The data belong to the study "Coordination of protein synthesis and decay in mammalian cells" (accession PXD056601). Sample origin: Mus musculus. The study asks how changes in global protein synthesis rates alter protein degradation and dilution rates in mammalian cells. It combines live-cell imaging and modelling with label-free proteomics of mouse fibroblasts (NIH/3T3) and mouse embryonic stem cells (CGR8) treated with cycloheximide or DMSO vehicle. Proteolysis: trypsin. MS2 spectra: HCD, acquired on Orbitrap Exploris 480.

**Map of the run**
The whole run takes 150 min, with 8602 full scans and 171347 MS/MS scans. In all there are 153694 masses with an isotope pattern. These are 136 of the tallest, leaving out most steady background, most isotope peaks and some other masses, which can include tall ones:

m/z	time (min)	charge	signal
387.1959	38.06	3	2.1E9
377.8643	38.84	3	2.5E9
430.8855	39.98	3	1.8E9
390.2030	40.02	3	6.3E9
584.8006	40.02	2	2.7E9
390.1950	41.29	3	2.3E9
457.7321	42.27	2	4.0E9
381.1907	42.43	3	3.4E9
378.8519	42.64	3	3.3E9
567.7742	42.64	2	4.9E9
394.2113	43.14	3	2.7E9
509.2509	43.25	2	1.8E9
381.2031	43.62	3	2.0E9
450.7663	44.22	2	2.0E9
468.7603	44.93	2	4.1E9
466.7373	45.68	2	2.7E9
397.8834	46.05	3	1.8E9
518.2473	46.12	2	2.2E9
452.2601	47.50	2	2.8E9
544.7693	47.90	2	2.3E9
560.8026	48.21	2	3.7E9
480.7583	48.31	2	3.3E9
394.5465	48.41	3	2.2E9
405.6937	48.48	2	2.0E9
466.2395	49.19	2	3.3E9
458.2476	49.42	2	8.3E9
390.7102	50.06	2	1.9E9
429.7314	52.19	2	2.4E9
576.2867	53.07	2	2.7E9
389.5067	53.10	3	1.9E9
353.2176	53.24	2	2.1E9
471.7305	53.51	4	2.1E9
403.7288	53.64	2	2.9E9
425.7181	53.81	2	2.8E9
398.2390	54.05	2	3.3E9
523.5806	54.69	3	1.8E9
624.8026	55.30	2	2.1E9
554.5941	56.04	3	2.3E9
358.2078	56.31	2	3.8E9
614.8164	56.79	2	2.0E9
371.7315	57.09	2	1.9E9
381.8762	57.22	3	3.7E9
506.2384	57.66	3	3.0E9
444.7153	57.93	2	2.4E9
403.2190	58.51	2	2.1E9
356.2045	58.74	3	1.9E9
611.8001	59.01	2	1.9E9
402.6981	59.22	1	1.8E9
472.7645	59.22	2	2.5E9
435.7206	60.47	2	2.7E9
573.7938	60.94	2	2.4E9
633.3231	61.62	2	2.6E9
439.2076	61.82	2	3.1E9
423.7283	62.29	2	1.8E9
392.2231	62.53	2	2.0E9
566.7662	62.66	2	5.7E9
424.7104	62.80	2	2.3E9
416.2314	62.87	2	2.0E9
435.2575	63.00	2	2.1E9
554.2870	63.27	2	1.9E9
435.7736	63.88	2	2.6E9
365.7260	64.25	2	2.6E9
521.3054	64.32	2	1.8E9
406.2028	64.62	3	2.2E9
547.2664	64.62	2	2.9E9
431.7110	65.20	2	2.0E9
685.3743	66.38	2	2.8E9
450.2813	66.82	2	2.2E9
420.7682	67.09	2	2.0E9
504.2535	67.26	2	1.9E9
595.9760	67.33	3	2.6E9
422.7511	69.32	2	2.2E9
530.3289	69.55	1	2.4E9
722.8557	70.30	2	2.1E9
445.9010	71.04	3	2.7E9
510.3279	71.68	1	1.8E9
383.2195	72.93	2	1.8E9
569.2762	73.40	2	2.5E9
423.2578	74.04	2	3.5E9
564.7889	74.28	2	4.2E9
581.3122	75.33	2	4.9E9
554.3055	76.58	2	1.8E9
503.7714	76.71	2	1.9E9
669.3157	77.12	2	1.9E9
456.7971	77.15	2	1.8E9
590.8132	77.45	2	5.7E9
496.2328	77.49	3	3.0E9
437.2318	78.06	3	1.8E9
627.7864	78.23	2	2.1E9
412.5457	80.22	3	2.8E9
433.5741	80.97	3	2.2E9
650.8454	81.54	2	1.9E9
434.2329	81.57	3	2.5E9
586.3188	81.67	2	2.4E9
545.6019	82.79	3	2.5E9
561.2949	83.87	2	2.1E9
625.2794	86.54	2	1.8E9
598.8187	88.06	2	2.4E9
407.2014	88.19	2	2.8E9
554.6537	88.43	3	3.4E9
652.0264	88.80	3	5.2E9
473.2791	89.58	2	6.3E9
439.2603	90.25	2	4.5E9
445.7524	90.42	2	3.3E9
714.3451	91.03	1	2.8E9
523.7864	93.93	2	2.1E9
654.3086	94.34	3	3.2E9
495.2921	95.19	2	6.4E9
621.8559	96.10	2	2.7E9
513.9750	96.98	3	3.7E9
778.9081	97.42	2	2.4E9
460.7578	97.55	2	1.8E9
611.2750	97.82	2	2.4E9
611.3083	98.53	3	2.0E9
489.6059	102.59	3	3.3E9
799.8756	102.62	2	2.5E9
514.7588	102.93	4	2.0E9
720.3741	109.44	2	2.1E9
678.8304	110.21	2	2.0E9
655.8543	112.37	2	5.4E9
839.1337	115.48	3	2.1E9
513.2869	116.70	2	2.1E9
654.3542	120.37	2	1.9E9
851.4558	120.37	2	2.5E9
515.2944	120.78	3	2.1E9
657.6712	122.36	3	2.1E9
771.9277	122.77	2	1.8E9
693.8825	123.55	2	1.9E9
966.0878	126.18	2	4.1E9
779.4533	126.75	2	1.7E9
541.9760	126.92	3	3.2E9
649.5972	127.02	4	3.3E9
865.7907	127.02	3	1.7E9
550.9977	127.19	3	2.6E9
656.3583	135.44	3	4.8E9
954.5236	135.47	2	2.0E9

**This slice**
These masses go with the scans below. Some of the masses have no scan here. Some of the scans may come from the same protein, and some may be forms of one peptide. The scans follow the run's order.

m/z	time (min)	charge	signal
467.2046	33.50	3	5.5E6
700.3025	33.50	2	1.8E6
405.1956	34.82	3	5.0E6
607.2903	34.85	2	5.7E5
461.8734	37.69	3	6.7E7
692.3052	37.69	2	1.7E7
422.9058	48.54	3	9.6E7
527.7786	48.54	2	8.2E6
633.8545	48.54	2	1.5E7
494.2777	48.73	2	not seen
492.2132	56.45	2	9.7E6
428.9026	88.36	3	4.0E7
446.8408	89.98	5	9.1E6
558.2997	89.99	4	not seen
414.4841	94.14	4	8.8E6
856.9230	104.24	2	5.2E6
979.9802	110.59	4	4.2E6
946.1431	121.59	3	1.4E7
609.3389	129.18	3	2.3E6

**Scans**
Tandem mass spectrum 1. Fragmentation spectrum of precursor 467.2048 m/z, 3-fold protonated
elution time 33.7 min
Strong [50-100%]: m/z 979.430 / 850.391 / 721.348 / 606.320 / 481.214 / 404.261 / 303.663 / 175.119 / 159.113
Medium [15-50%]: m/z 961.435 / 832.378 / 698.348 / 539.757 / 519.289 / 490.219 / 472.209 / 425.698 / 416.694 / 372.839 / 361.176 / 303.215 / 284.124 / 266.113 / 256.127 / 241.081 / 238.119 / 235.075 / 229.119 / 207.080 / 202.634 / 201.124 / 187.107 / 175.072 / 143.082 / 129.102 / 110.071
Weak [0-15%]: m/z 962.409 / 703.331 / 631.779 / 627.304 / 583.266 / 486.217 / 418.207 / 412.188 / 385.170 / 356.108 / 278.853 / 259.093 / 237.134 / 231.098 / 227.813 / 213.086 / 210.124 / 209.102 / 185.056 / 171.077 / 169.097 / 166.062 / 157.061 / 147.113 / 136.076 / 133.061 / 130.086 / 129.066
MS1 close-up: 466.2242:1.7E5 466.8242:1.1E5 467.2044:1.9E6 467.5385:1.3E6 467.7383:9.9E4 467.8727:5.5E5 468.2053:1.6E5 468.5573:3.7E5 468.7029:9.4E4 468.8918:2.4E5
Putative peptide: M(+15.99)SSVEEDSDTKR 99%
From: Scaffold attachment factor B1 (Safb, D3YXK2)
Fragment matches: 157.061 -> internal SS-H2O, 159.113 -> internal SV-CO, 169.097 -> internal SV-H2O, 171.077 -> b2-CH4SO, 175.072 -> internal SS, 175.119 -> y1, 187.107 -> internal SV, 201.124 -> internal VE-CO, 202.634 -> y3 2+, 207.080 -> a2, 229.119 -> internal VE, 231.098 -> internal EE-CO, 235.075 -> b2, 241.081 -> internal EE-H2O, 259.093 -> internal EE, 303.215 -> y2, 303.663 -> y5 2+, 361.176 -> y6 2+, 404.261 -> y3, 416.694 -> y7-H2O 2+, 425.698 -> y7 2+, 481.214 -> y8-H2O 2+, 486.217 -> b5-CH4SO, 490.219 -> y8 2+, 519.289 -> y4, 539.757 -> y9 2+, 583.266 -> y10 2+, 606.320 -> y5, 703.331 -> y6-H2O, 721.348 -> y6, 832.378 -> y7-H2O, 850.391 -> y7, 962.409 -> y8-NH3, 979.430 -> y8

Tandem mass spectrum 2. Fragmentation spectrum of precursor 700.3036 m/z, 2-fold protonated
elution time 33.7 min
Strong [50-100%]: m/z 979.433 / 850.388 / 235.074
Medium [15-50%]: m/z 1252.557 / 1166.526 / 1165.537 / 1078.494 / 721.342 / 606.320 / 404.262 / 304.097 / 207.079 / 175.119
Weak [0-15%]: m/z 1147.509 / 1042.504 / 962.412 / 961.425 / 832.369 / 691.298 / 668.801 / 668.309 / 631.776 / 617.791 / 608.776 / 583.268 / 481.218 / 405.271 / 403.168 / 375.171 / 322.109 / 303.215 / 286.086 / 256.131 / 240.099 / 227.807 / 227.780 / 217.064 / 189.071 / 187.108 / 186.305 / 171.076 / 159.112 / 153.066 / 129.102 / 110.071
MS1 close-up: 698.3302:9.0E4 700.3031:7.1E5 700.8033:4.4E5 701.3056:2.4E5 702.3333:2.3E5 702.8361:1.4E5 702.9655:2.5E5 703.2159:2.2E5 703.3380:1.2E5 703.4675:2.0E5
The same neutral mass as scan 1, in a different charge state and at about the same time. The peaks in common include scan 1's y1, y2, y3, y5, y6, y7, y8 and y10 2+.
Putative peptide: M(+15.99)SSVEEDSDTKR 99%
From: Scaffold attachment factor B1 (Safb, D3YXK2)
Fragment matches: 159.112 -> internal SV-CO, 171.076 -> b2-CH4SO, 175.119 -> y1, 187.108 -> internal SV, 207.079 -> a2, 217.064 -> b2-H2O, 235.074 -> b2, 303.215 -> y2, 304.097 -> b3-H2O, 322.109 -> b3, 403.168 -> b4-H2O, 404.262 -> y3, 481.218 -> y8-H2O 2+, 583.268 -> y10 2+, 606.320 -> y5, 617.791 -> y11-H2O 2+, 668.309 -> parent-CH4SO 2+, 691.298 -> parent-H2O 2+, 721.342 -> y6, 832.369 -> y7-H2O, 850.388 -> y7, 961.425 -> y8-H2O, 962.412 -> y8-NH3, 979.433 -> y8, 1078.494 -> y9, 1147.509 -> y10-H2O, 1165.537 -> y10, 1252.557 -> y11

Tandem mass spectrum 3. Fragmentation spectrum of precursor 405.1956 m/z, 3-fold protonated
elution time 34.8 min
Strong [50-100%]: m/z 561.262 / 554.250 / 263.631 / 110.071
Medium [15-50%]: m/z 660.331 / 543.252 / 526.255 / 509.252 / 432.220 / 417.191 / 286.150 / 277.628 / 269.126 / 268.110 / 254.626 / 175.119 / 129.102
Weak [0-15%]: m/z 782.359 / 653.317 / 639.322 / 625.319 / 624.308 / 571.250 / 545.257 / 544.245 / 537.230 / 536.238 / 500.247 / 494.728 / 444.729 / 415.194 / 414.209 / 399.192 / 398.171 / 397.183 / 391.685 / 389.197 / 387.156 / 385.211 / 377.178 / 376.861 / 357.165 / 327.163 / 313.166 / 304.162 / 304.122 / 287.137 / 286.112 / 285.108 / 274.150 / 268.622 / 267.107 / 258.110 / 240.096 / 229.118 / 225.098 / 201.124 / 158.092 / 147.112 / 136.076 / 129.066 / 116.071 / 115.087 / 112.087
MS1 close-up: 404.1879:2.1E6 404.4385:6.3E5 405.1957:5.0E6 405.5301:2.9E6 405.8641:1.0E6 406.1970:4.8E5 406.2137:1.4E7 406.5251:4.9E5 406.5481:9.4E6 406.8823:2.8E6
Putative peptide: ERMHVEQER 99%
From: Scaffold attachment factor B1 (Safb, D3YXK2)
Fragment matches: 110.071 -> Imm-H, 112.087 -> Imm-R-NH3, 158.092 -> y1-NH3, 175.119 -> y1, 201.124 -> internal VE-CO, 229.118 -> internal VE, 240.096 -> internal EQ-H2O, 258.110 -> internal EQ, 268.622 -> b4-H2O 2+, 269.126 -> b2-NH3, 277.628 -> b4 2+, 286.150 -> b2, 287.137 -> y2-NH3, 304.162 -> y2, 327.163 -> b5 2+, 389.197 -> a3, 391.685 -> b6 2+, 414.209 -> y3-H2O, 415.194 -> y3-NH3, 417.191 -> b3, 432.220 -> y3, 526.255 -> a4, 536.238 -> b4-H2O, 543.252 -> y4-H2O, 554.250 -> b4, 561.262 -> y4, 625.319 -> a5, 653.317 -> b5, 660.331 -> y5, 782.359 -> b6

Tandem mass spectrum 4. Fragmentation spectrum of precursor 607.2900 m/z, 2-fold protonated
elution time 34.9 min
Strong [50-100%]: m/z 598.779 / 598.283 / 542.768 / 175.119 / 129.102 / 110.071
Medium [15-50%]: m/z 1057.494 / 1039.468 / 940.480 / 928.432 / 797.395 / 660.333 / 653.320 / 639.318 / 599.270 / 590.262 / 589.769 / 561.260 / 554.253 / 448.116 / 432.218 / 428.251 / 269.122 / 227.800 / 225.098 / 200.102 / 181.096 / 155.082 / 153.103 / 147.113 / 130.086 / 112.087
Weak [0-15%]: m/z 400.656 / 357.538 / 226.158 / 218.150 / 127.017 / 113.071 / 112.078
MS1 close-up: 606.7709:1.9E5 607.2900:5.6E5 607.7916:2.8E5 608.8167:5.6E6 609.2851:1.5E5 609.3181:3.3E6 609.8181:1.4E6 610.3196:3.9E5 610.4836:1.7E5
The same neutral mass as scan 3, in a different charge state and at about the same time. Shared peaks include scan 3's b4, b5, y1, y3, y4 and y5.
Putative peptide: ERMHVEQER 99%
From: Scaffold attachment factor B1 (Safb, D3YXK2)
Fragment matches: 110.071 -> Imm-H, 112.087 -> Imm-R-NH3, 175.119 -> y1, 269.122 -> b2-NH3, 432.218 -> y3, 542.768 -> y8 2+, 554.253 -> b4, 561.260 -> y4, 598.283 -> parent-H2O 2+, 598.779 -> parent-NH3 2+, 653.320 -> b5, 660.333 -> y5, 797.395 -> y6, 928.432 -> y7, 1039.468 -> b8

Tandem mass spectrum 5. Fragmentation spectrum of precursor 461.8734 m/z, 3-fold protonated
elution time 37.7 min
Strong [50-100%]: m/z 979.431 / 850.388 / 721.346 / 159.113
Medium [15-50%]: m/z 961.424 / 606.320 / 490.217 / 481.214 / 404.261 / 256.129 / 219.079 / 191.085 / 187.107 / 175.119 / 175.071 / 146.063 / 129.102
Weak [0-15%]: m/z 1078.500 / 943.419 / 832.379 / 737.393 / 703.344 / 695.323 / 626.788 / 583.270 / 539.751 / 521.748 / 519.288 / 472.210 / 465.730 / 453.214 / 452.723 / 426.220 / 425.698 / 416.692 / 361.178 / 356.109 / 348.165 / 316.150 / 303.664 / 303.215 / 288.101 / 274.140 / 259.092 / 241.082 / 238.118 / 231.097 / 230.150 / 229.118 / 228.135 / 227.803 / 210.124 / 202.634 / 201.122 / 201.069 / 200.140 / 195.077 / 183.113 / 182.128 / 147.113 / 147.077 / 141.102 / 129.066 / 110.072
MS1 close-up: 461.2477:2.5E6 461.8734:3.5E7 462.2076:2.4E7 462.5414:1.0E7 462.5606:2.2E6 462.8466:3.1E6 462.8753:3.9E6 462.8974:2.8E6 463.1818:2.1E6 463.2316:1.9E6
Compared with scan 1, this peptide measures about 15.99 Da lighter. Recurring here: scan 1's y6, y6 2+, y7, y7 2+, y8, y8 2+, y9 2+ and y10 2+. Moved by the same mass: that scan's b2 to 219.079.
Putative peptide: MSSVEEDSDTKR 99%
From: Scaffold attachment factor B1 (Safb, D3YXK2)
Fragment matches: 147.077 -> internal SS-CO, 159.113 -> internal SV-CO, 175.071 -> internal SS, 175.119 -> y1, 187.107 -> internal SV, 191.085 -> a2, 201.069 -> b2-H2O, 201.122 -> internal VE-CO, 202.634 -> y3 2+, 219.079 -> b2, 229.118 -> internal VE, 230.150 -> internal TK, 231.097 -> internal EE-CO, 241.082 -> internal EE-H2O, 256.129 -> internal SSV-H2O, 259.092 -> internal EE, 274.140 -> internal SSV, 288.101 -> b3-H2O, 303.215 -> y2, 303.664 -> y5 2+, 316.150 -> internal SVE, 361.178 -> y6 2+, 404.261 -> y3, 416.692 -> y7-H2O 2+, 425.698 -> y7 2+, 481.214 -> y8-H2O 2+, 490.217 -> y8 2+, 519.288 -> y4, 539.751 -> y9 2+, 583.270 -> y10 2+, 606.320 -> y5, 626.788 -> y11 2+, 721.346 -> y6, 832.379 -> y7-H2O, 850.388 -> y7, 961.424 -> y8-H2O, 979.431 -> y8, 1078.500 -> y9

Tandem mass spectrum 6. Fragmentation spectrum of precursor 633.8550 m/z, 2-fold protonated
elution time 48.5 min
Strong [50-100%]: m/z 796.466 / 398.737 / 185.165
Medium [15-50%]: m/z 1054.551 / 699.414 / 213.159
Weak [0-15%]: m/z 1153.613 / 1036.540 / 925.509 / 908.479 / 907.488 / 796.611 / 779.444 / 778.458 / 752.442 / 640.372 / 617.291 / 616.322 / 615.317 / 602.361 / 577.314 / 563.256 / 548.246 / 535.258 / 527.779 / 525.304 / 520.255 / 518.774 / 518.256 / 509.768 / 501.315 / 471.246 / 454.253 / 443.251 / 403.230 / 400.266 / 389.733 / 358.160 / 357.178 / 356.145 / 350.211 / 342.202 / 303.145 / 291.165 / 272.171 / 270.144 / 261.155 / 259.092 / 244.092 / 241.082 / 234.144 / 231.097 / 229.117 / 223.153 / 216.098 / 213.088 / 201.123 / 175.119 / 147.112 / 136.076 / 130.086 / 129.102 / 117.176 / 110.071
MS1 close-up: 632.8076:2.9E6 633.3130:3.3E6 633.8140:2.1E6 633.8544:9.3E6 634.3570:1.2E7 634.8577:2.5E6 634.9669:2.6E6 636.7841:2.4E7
Putative peptide: LVEEPPTTKPR 99%
From: Ras-related protein Rab-32 (Rab32, Q9CZE3)
Fragment matches: 175.119 -> y1, 185.165 -> a2, 201.123 -> internal VE-CO, 213.159 -> b2, 229.117 -> internal VE, 231.097 -> internal EE-CO, 241.082 -> internal EE-H2O, 259.092 -> internal EE, 272.171 -> y2, 342.202 -> b3, 350.211 -> y6 2+, 356.145 -> internal EEP, 358.160 -> internal VEE, 389.733 -> y7-H2O 2+, 398.737 -> y7 2+, 400.266 -> y3, 443.251 -> a4, 454.253 -> y8-H2O 2+, 471.246 -> b4, 501.315 -> y4, 518.774 -> y9-H2O 2+, 525.304 -> internal PPTTK, 527.779 -> y9 2+, 577.314 -> y10 2+, 602.361 -> y5, 699.414 -> y6, 778.458 -> y7-H2O, 779.444 -> y7-NH3, 796.466 -> y7, 908.479 -> y8-NH3, 925.509 -> y8, 1036.540 -> y9-H2O, 1054.551 -> y9, 1153.613 -> y10

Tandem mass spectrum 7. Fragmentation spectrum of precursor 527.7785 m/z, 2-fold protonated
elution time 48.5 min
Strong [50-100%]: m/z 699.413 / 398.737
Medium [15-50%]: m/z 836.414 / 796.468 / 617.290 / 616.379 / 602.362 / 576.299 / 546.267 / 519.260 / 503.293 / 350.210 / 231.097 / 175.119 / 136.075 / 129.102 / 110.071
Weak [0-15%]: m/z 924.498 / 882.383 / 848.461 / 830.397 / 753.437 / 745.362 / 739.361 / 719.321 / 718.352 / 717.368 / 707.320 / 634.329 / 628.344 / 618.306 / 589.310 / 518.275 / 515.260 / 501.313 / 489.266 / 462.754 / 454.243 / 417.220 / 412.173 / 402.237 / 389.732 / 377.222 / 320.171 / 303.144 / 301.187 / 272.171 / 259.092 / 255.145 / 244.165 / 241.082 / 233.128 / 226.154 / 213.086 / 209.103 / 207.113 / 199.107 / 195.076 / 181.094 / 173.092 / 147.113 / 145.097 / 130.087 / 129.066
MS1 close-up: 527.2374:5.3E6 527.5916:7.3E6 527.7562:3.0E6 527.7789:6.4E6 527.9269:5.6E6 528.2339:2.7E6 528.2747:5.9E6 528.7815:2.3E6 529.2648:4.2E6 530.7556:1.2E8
Relative to scan 6, the neutral mass is about 212.15 Da lighter. The two peak together, so the shorter may have broken off the longer in the ion source. Recurring here: that scan's y1, y2, y4, y5, y6, y6 2+, y7 and y7 2+. Moved by the same mass: scan 6's b4 to 259.092 (b2 here).
Putative peptide: EEPPTTKPR 99%
From: Ras-related protein Rab-32 (Rab32, Q9CZE3)
Fragment matches: 175.119 -> y1, 199.107 -> internal PT, 226.154 -> internal KP, 231.097 -> a2, 241.082 -> b2-H2O, 255.145 -> y2-NH3, 259.092 -> b2, 272.171 -> y2, 350.210 -> y6 2+, 389.732 -> y7-H2O 2+, 398.737 -> y7 2+, 501.313 -> y4, 519.260 -> parent-NH3 2+, 602.362 -> y5, 699.413 -> y6, 796.468 -> y7

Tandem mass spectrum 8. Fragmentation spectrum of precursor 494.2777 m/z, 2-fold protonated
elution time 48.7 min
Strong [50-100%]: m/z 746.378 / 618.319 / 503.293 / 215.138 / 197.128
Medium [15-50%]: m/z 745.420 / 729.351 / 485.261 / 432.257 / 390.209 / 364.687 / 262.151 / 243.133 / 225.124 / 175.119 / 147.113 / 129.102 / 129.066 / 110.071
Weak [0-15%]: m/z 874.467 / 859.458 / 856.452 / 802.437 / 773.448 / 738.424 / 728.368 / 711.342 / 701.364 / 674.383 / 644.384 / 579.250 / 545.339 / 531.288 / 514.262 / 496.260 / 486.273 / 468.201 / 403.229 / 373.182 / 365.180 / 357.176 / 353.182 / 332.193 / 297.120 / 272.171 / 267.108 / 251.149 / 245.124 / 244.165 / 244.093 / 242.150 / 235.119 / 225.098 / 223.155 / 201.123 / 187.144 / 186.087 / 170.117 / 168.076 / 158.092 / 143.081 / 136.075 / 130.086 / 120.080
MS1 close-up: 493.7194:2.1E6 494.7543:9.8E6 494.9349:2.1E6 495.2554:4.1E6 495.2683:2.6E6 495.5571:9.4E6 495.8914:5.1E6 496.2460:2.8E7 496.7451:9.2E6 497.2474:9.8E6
Putative peptide: IETLQANAK 99%
From: GRIP and coiled-coil domain-containing protein 2 (Gcc2, Q8CHG3)
Fragment matches: 129.102 -> y1-H2O, 130.086 -> y1-NH3, 147.113 -> y1, 201.123 -> y2-NH3, 215.138 -> a2, 225.124 -> b2-H2O, 243.133 -> b2, 332.193 -> y3, 403.229 -> y4, 514.262 -> y5-NH3, 531.288 -> y5, 745.420 -> y7, 856.452 -> y8-H2O, 874.467 -> y8
Probable second peptide in the scan: QGQELSVAR, 2+, precursor 494.26. Ions: 175.119 -> y1, 186.087 -> b2, 432.257 -> y4, 545.339 -> y5, 674.383 -> y6, 802.437 -> y7, 859.458 -> y8

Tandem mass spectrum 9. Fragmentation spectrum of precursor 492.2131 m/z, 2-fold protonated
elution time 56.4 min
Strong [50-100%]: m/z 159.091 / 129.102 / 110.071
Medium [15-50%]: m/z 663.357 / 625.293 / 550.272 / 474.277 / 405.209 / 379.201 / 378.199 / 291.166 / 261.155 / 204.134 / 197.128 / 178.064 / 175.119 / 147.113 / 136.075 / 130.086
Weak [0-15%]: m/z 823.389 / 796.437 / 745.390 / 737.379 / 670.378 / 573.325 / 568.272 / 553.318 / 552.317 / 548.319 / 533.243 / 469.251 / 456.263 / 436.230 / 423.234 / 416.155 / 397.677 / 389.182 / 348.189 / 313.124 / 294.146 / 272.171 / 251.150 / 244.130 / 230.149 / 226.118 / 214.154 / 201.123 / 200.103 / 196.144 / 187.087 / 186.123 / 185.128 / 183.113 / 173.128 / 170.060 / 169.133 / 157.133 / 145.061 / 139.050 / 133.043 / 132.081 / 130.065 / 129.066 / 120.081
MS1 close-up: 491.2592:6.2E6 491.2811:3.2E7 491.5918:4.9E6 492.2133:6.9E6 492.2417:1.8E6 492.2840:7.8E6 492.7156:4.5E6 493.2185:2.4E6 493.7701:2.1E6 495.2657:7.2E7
Putative peptide: DGWGYGSNK 99%
From: Scaffold attachment factor B1 (Safb, D3YXK2)
Fragment matches: 129.102 -> y1-H2O, 130.086 -> y1-NH3, 136.075 -> Imm-Y, 145.061 -> a2, 147.113 -> y1, 159.091 -> Imm-W, 244.130 -> y2-NH3, 261.155 -> y2, 348.189 -> y3, 397.677 -> y7-NH3 2+, 405.209 -> y4, 416.155 -> b4, 568.272 -> y5, 625.293 -> y6

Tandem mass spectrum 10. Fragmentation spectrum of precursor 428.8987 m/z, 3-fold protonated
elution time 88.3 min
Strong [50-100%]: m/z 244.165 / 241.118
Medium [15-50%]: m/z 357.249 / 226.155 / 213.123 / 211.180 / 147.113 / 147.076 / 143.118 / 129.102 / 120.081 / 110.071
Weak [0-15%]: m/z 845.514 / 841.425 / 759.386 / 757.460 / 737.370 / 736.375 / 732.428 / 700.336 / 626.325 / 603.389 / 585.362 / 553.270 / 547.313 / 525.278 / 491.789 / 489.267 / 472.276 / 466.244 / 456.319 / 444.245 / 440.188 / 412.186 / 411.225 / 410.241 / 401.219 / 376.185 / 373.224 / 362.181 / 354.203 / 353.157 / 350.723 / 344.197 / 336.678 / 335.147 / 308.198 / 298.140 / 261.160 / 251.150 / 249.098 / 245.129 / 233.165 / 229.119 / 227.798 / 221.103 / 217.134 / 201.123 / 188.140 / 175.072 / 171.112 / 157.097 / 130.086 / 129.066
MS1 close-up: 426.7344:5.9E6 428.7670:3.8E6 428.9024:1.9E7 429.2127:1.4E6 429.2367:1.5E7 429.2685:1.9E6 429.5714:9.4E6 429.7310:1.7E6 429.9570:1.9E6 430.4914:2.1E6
Putative peptide: SSQHLFLDLPK 90%
From: Methionine--tRNA ligase, cytoplasmic (Mars1, Q68FL6)
Fragment matches: 110.071 -> Imm-H, 120.081 -> Imm-F, 129.102 -> y1-H2O, 130.086 -> y1-NH3, 147.076 -> a2, 147.113 -> y1, 175.072 -> b2, 201.123 -> internal LD-CO, 226.155 -> y2-H2O, 229.119 -> internal LD, 233.165 -> internal LF-CO, 244.165 -> y2, 251.150 -> internal HL, 261.160 -> internal LF, 335.147 -> internal SQH-H2O, 353.157 -> internal SQH, 357.249 -> y3, 376.185 -> internal FLD, 440.188 -> b4, 466.244 -> internal SQHL, 472.276 -> y4, 489.267 -> internal LFLD, 491.789 -> y8 2+, 525.278 -> a5, 553.270 -> b5, 585.362 -> y5, 700.336 -> b6, 732.428 -> y6, 845.514 -> y7

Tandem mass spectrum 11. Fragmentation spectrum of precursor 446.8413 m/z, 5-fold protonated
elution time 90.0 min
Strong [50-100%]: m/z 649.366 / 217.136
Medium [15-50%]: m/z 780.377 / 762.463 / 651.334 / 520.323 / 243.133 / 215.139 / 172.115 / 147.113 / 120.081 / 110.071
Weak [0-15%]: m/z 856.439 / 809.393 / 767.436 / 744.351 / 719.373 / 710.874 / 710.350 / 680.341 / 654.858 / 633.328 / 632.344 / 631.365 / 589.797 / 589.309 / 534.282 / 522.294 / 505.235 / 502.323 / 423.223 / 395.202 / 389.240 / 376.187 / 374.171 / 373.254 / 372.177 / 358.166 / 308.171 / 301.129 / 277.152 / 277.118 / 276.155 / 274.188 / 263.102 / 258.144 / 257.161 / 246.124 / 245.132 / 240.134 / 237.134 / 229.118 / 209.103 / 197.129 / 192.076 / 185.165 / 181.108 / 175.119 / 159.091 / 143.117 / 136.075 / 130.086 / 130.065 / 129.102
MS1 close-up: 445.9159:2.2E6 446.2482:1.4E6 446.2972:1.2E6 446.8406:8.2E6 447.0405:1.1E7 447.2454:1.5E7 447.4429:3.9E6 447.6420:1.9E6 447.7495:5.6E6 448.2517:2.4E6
Putative peptide: LVAHVSWELQHYHQLLEK 99%
From: Methionine--tRNA ligase, cytoplasmic (Mars1, Q68FL6)
Fragment matches: 110.071 -> Imm-H, 129.102 -> y1-H2O, 130.086 -> y1-NH3, 136.075 -> Imm-Y, 147.113 -> y1, 159.091 -> Imm-W, 185.165 -> a2, 258.144 -> y2-H2O, 276.155 -> y2, 308.171 -> internal VAH, 389.240 -> y3, 395.202 -> internal AHVS, 502.323 -> y4, 520.323 -> b5, 534.282 -> y8 2+, 589.309 -> y9-H2O 2+, 589.797 -> y9-NH3 2+, 654.858 -> y10 2+, 710.874 -> y11-NH3 2+, 719.373 -> y11 2+, 767.436 -> y6

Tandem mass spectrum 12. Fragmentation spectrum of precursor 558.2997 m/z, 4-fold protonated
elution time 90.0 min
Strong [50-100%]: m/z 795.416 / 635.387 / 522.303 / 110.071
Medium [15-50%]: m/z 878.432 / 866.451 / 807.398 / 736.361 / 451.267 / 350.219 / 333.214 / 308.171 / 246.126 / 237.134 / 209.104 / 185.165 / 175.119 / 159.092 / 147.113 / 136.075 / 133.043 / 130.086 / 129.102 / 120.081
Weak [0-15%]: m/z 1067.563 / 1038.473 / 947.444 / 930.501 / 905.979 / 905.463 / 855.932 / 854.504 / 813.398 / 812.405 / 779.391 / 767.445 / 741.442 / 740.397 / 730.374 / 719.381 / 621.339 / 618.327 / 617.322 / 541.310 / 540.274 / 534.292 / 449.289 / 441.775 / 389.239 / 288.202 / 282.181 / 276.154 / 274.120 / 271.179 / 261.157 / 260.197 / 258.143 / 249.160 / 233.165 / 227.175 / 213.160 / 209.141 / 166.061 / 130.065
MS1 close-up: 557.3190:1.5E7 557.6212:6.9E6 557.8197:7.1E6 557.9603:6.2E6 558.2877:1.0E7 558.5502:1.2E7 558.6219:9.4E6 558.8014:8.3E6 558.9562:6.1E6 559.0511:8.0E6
The same neutral mass as scan 11, at another charge and at about the same time. Shared peaks include scan 11's y1, y2, y3, y6, y8 2+ and y11 2+.
Putative peptide: LVAHVSWELQHYHQLLEK 99%
From: Methionine--tRNA ligase, cytoplasmic (Mars1, Q68FL6)
Fragment matches: 110.071 -> Imm-H, 129.102 -> y1-H2O, 130.086 -> y1-NH3, 136.075 -> Imm-Y, 147.113 -> y1, 159.092 -> Imm-W, 185.165 -> a2, 213.160 -> b2, 258.143 -> y2-H2O, 276.154 -> y2, 308.171 -> internal VAH, 389.239 -> y3, 534.292 -> y8 2+, 719.381 -> y11 2+, 767.445 -> y6, 812.405 -> y12 2+, 855.932 -> y13 2+, 905.463 -> y14 2+, 930.501 -> y7, 1067.563 -> y8

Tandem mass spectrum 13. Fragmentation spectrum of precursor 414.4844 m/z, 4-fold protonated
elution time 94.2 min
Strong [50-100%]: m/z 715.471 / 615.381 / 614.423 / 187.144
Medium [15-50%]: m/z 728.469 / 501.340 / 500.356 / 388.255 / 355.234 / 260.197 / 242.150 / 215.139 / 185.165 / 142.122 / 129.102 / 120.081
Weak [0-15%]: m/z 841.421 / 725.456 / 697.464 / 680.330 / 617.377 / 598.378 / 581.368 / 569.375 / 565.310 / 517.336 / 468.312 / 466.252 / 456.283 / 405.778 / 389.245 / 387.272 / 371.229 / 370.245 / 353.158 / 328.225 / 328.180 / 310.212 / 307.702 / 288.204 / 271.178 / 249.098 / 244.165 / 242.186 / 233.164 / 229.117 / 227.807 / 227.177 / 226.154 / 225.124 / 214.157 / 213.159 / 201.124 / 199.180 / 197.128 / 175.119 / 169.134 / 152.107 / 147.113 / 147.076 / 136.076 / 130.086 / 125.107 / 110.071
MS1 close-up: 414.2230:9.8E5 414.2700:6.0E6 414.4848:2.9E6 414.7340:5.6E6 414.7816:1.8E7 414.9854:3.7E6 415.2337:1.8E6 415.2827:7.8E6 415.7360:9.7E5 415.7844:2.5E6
Putative peptide: EELTRYLFTLQIK via the M+1 peak 80% or something unlisted 20%
Fragment matches: 120.081 -> Imm-F, 129.102 -> y1-H2O, 130.086 -> y1-NH3, 136.076 -> Imm-Y, 147.113 -> y1, 242.186 -> y2-H2O, 260.197 -> y2, 370.245 -> y3-H2O, 371.229 -> y3-NH3, 388.255 -> y3, 501.340 -> y4

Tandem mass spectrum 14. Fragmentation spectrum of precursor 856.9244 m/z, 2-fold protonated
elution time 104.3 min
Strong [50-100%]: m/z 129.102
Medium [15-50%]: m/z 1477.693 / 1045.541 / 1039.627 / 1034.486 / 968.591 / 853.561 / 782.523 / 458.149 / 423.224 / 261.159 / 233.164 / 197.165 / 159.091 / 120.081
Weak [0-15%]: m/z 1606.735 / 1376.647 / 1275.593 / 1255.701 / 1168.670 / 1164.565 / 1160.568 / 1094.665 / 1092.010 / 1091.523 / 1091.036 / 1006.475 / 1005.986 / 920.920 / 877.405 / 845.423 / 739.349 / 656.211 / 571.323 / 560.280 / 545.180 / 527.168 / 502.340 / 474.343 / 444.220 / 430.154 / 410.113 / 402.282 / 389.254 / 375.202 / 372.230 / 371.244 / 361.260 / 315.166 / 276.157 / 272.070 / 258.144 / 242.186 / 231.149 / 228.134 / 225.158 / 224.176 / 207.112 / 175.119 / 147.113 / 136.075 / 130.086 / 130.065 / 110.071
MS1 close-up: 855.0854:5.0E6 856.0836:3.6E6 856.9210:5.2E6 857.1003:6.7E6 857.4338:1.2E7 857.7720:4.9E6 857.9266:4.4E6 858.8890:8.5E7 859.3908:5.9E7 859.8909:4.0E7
Putative peptide: C(+57.02)Q(-17.03)WSEADAPLAVVKR 75% or something unlisted 25%
From: Scaffold attachment factor B1 (Safb, D3YXK2) (or a close relative), if the peptide is right
Fragment matches: 159.091 -> Imm-W, 175.119 -> y1, 272.070 -> b2, 402.282 -> y3, 430.154 -> a3, 458.149 -> b3, 527.168 -> b4-H2O, 545.180 -> b4, 656.211 -> b5-H2O, 782.523 -> y7, 853.561 -> y8, 968.591 -> y9, 1039.627 -> y10, 1168.670 -> y11, 1255.701 -> y12

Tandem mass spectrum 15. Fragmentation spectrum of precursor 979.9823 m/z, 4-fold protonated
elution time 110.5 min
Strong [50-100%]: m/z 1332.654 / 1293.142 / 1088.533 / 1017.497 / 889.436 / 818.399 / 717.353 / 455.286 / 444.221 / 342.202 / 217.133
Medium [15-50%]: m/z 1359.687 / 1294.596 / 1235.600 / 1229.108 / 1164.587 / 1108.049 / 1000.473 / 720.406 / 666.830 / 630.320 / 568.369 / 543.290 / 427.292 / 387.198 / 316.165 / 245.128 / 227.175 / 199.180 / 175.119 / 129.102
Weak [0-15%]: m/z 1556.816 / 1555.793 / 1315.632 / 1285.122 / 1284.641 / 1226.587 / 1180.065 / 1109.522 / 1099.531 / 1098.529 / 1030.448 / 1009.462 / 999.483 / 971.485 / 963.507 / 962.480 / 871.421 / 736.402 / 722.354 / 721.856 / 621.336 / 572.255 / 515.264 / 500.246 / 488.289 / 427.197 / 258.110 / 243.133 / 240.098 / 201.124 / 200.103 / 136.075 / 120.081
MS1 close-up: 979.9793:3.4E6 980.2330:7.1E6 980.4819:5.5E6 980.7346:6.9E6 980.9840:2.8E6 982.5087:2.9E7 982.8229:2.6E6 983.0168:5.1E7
Putative peptide: ILDILGETC(+57.02)KSEPVKEEGSELEQPFAQATSSVGPDR 99%
From: Scaffold attachment factor B1 (Safb, D3YXK2) (or a close relative)
Fragment matches: 120.081 -> Imm-F, 175.119 -> y1, 199.180 -> a2, 200.103 -> internal AQ, 217.133 -> internal PF-CO, 227.175 -> b2, 240.098 -> internal EQ-H2O, 243.133 -> internal EL, 245.128 -> internal PF, 258.110 -> internal EQ, 316.165 -> internal PFA, 342.202 -> b3, 387.198 -> y3, 427.197 -> y4-NH3, 427.292 -> a4, 444.221 -> y4, 455.286 -> b4, 500.246 -> y10-H2O 2+, 515.264 -> internal PFAQA, 543.290 -> y5, 568.369 -> b5, 630.320 -> y6, 666.830 -> y13 2+, 717.353 -> y7, 721.856 -> y14-H2O 2+, 722.354 -> y14-H2O 2+ iso1, 818.399 -> y8, 871.421 -> y9-H2O, 889.436 -> y9, 999.483 -> y10-H2O, 1000.473 -> y10-NH3, 1017.497 -> y10, 1088.533 -> y11, 1099.531 -> b20-NH3 2+, 1108.049 -> b20 2+, 1164.587 -> b21 2+, 1229.108 -> b22 2+, 1235.600 -> y12, 1293.142 -> b23 2+, 1315.632 -> y13-NH3, 1332.654 -> y13, 1359.687 -> b12, 1555.793 -> b14

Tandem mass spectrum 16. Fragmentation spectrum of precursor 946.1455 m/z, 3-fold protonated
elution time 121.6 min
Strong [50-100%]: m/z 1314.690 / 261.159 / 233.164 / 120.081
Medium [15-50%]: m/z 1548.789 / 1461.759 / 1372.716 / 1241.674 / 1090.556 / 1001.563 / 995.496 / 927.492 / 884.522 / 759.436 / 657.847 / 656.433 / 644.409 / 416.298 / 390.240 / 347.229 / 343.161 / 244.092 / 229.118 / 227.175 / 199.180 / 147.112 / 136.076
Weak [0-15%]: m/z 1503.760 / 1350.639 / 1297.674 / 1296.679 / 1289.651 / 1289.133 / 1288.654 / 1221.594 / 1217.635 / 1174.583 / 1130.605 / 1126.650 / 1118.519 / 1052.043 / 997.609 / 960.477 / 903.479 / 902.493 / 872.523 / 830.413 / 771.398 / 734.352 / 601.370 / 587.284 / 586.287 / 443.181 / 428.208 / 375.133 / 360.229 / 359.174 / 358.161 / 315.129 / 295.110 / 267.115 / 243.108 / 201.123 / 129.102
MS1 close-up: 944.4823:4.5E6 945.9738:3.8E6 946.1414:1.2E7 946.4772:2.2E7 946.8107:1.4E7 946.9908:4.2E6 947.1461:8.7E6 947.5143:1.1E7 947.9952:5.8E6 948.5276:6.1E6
Putative peptide: FLVENMLANQQSFPSEEIDLDRIK 99%
From: Ras-related protein Rab-32 (Rab32, Q9CZE3)
Fragment matches: 120.081 -> Imm-F, 129.102 -> y1-H2O, 147.112 -> y1, 201.123 -> internal VE-CO, 229.118 -> internal VE, 233.164 -> a2, 243.108 -> internal NQ, 244.092 -> internal EN, 261.159 -> b2, 343.161 -> internal VEN, 358.161 -> internal EID, 359.174 -> internal NML, 360.229 -> b3, 375.133 -> internal ENM, 416.298 -> y3, 586.287 -> b5-NH3, 644.409 -> y5, 657.847 -> y11 2+, 734.352 -> b6, 759.436 -> y6, 830.413 -> b7-NH3, 872.523 -> y7, 995.496 -> y17 2+, 1001.563 -> y8, 1052.043 -> y18 2+, 1130.605 -> y9, 1174.583 -> y20 2+, 1217.635 -> y10, 1296.679 -> y11-H2O, 1297.674 -> y11-NH3, 1314.690 -> y11, 1461.759 -> y12, 1548.789 -> y13
Probable second peptide in the scan: ILYMMDEINNPVLTVK, 2+, precursor 947.00. Ions: 227.175 -> b2, 347.229 -> y3, 390.240 -> b3, 656.433 -> y6, 884.522 -> y8, 997.609 -> y9, 1126.650 -> y10, 1241.674 -> y11, 1372.716 -> y12, 1503.760 -> y13

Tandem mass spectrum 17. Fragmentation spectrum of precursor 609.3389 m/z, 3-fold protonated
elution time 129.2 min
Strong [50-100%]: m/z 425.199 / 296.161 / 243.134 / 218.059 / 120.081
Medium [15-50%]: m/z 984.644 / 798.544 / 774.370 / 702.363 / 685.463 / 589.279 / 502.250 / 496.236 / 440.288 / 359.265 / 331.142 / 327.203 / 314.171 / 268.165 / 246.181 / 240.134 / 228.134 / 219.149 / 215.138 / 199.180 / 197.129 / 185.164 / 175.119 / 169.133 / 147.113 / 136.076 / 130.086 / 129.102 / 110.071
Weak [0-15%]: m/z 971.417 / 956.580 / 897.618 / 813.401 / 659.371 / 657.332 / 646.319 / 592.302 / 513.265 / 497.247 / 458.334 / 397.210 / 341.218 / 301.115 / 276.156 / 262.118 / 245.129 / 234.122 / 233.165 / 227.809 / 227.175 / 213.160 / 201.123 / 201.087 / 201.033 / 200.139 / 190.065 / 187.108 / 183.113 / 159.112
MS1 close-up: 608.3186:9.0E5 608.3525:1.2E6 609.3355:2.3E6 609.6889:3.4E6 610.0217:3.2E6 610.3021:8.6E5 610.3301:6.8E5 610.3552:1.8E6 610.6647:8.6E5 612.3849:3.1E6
Putative peptide: LLPVIDTMLQLSPEEK 90%
From: GRIP and coiled-coil domain-containing protein 2 (Gcc2, Q8CHG3)
Fragment matches: 129.102 -> y1-H2O, 130.086 -> y1-NH3, 147.113 -> y1, 199.180 -> a2, 227.175 -> b2, 276.156 -> y2, 502.250 -> y4, 589.279 -> y5, 702.363 -> y6, 813.401 -> y7-NH3

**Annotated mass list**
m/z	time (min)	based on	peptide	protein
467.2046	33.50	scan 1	M(+15.99)SSVEEDSDTKR	Safb
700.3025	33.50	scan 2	M(+15.99)SSVEEDSDTKR	Safb
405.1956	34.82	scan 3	ERMHVEQER	Safb
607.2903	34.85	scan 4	ERMHVEQER	Safb
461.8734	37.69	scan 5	MSSVEEDSDTKR	Safb
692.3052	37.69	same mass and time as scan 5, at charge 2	MSSVEEDSDTKR	Safb
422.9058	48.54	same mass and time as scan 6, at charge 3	LVEEPPTTKPR	Rab32
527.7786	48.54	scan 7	EEPPTTKPR	Rab32
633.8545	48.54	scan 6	LVEEPPTTKPR	Rab32
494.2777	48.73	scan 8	IETLQANAK	Gcc2
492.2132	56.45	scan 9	DGWGYGSNK	Safb
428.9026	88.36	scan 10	SSQHLFLDLPK	Mars1
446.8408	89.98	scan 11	LVAHVSWELQHYHQLLEK	Mars1
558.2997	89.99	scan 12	LVAHVSWELQHYHQLLEK	Mars1
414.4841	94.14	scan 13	EELTRYLFTLQIK via the M+1 peak (uncertain)	-
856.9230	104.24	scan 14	C(+57.02)Q(-17.03)WSEADAPLAVVKR (uncertain)	Safb (or a close relative), if the peptide is right
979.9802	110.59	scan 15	ILDILGETC(+57.02)KSEPVKEEGSELEQPFAQATSSVGPDR	Safb (or a close relative)
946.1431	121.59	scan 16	FLVENMLANQQSFPSEEIDLDRIK	Rab32
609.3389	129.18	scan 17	LLPVIDTMLQLSPEEK	Gcc2

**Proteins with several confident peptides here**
- Scans 1, 2, 3, 4, 5, 9 and 15: 4 peptides of Scaffold attachment factor B1 (Safb, D3YXK2). These scans cover residues 217-252, 404-415, 693-701 and 818-826 of its 937 residues. 1 of the peptides could also come from a close relative. Scan 14 may belong here too.
- Scans 6, 7 and 16: 3 peptides of Ras-related protein Rab-32 (Rab32, Q9CZE3). These scans cover residues 185-219 of its 223 residues.
- Scans 8 and 17: 2 peptides of GRIP and coiled-coil domain-containing protein 2 (Gcc2, Q8CHG3). These scans cover residues 1067-1075 and 1634-1649 of its 1680 residues.
- Scans 10, 11 and 12: 2 peptides of Methionine--tRNA ligase, cytoplasmic (Mars1, Q68FL6). These scans cover residues 448-458 and 683-700 of its 902 residues.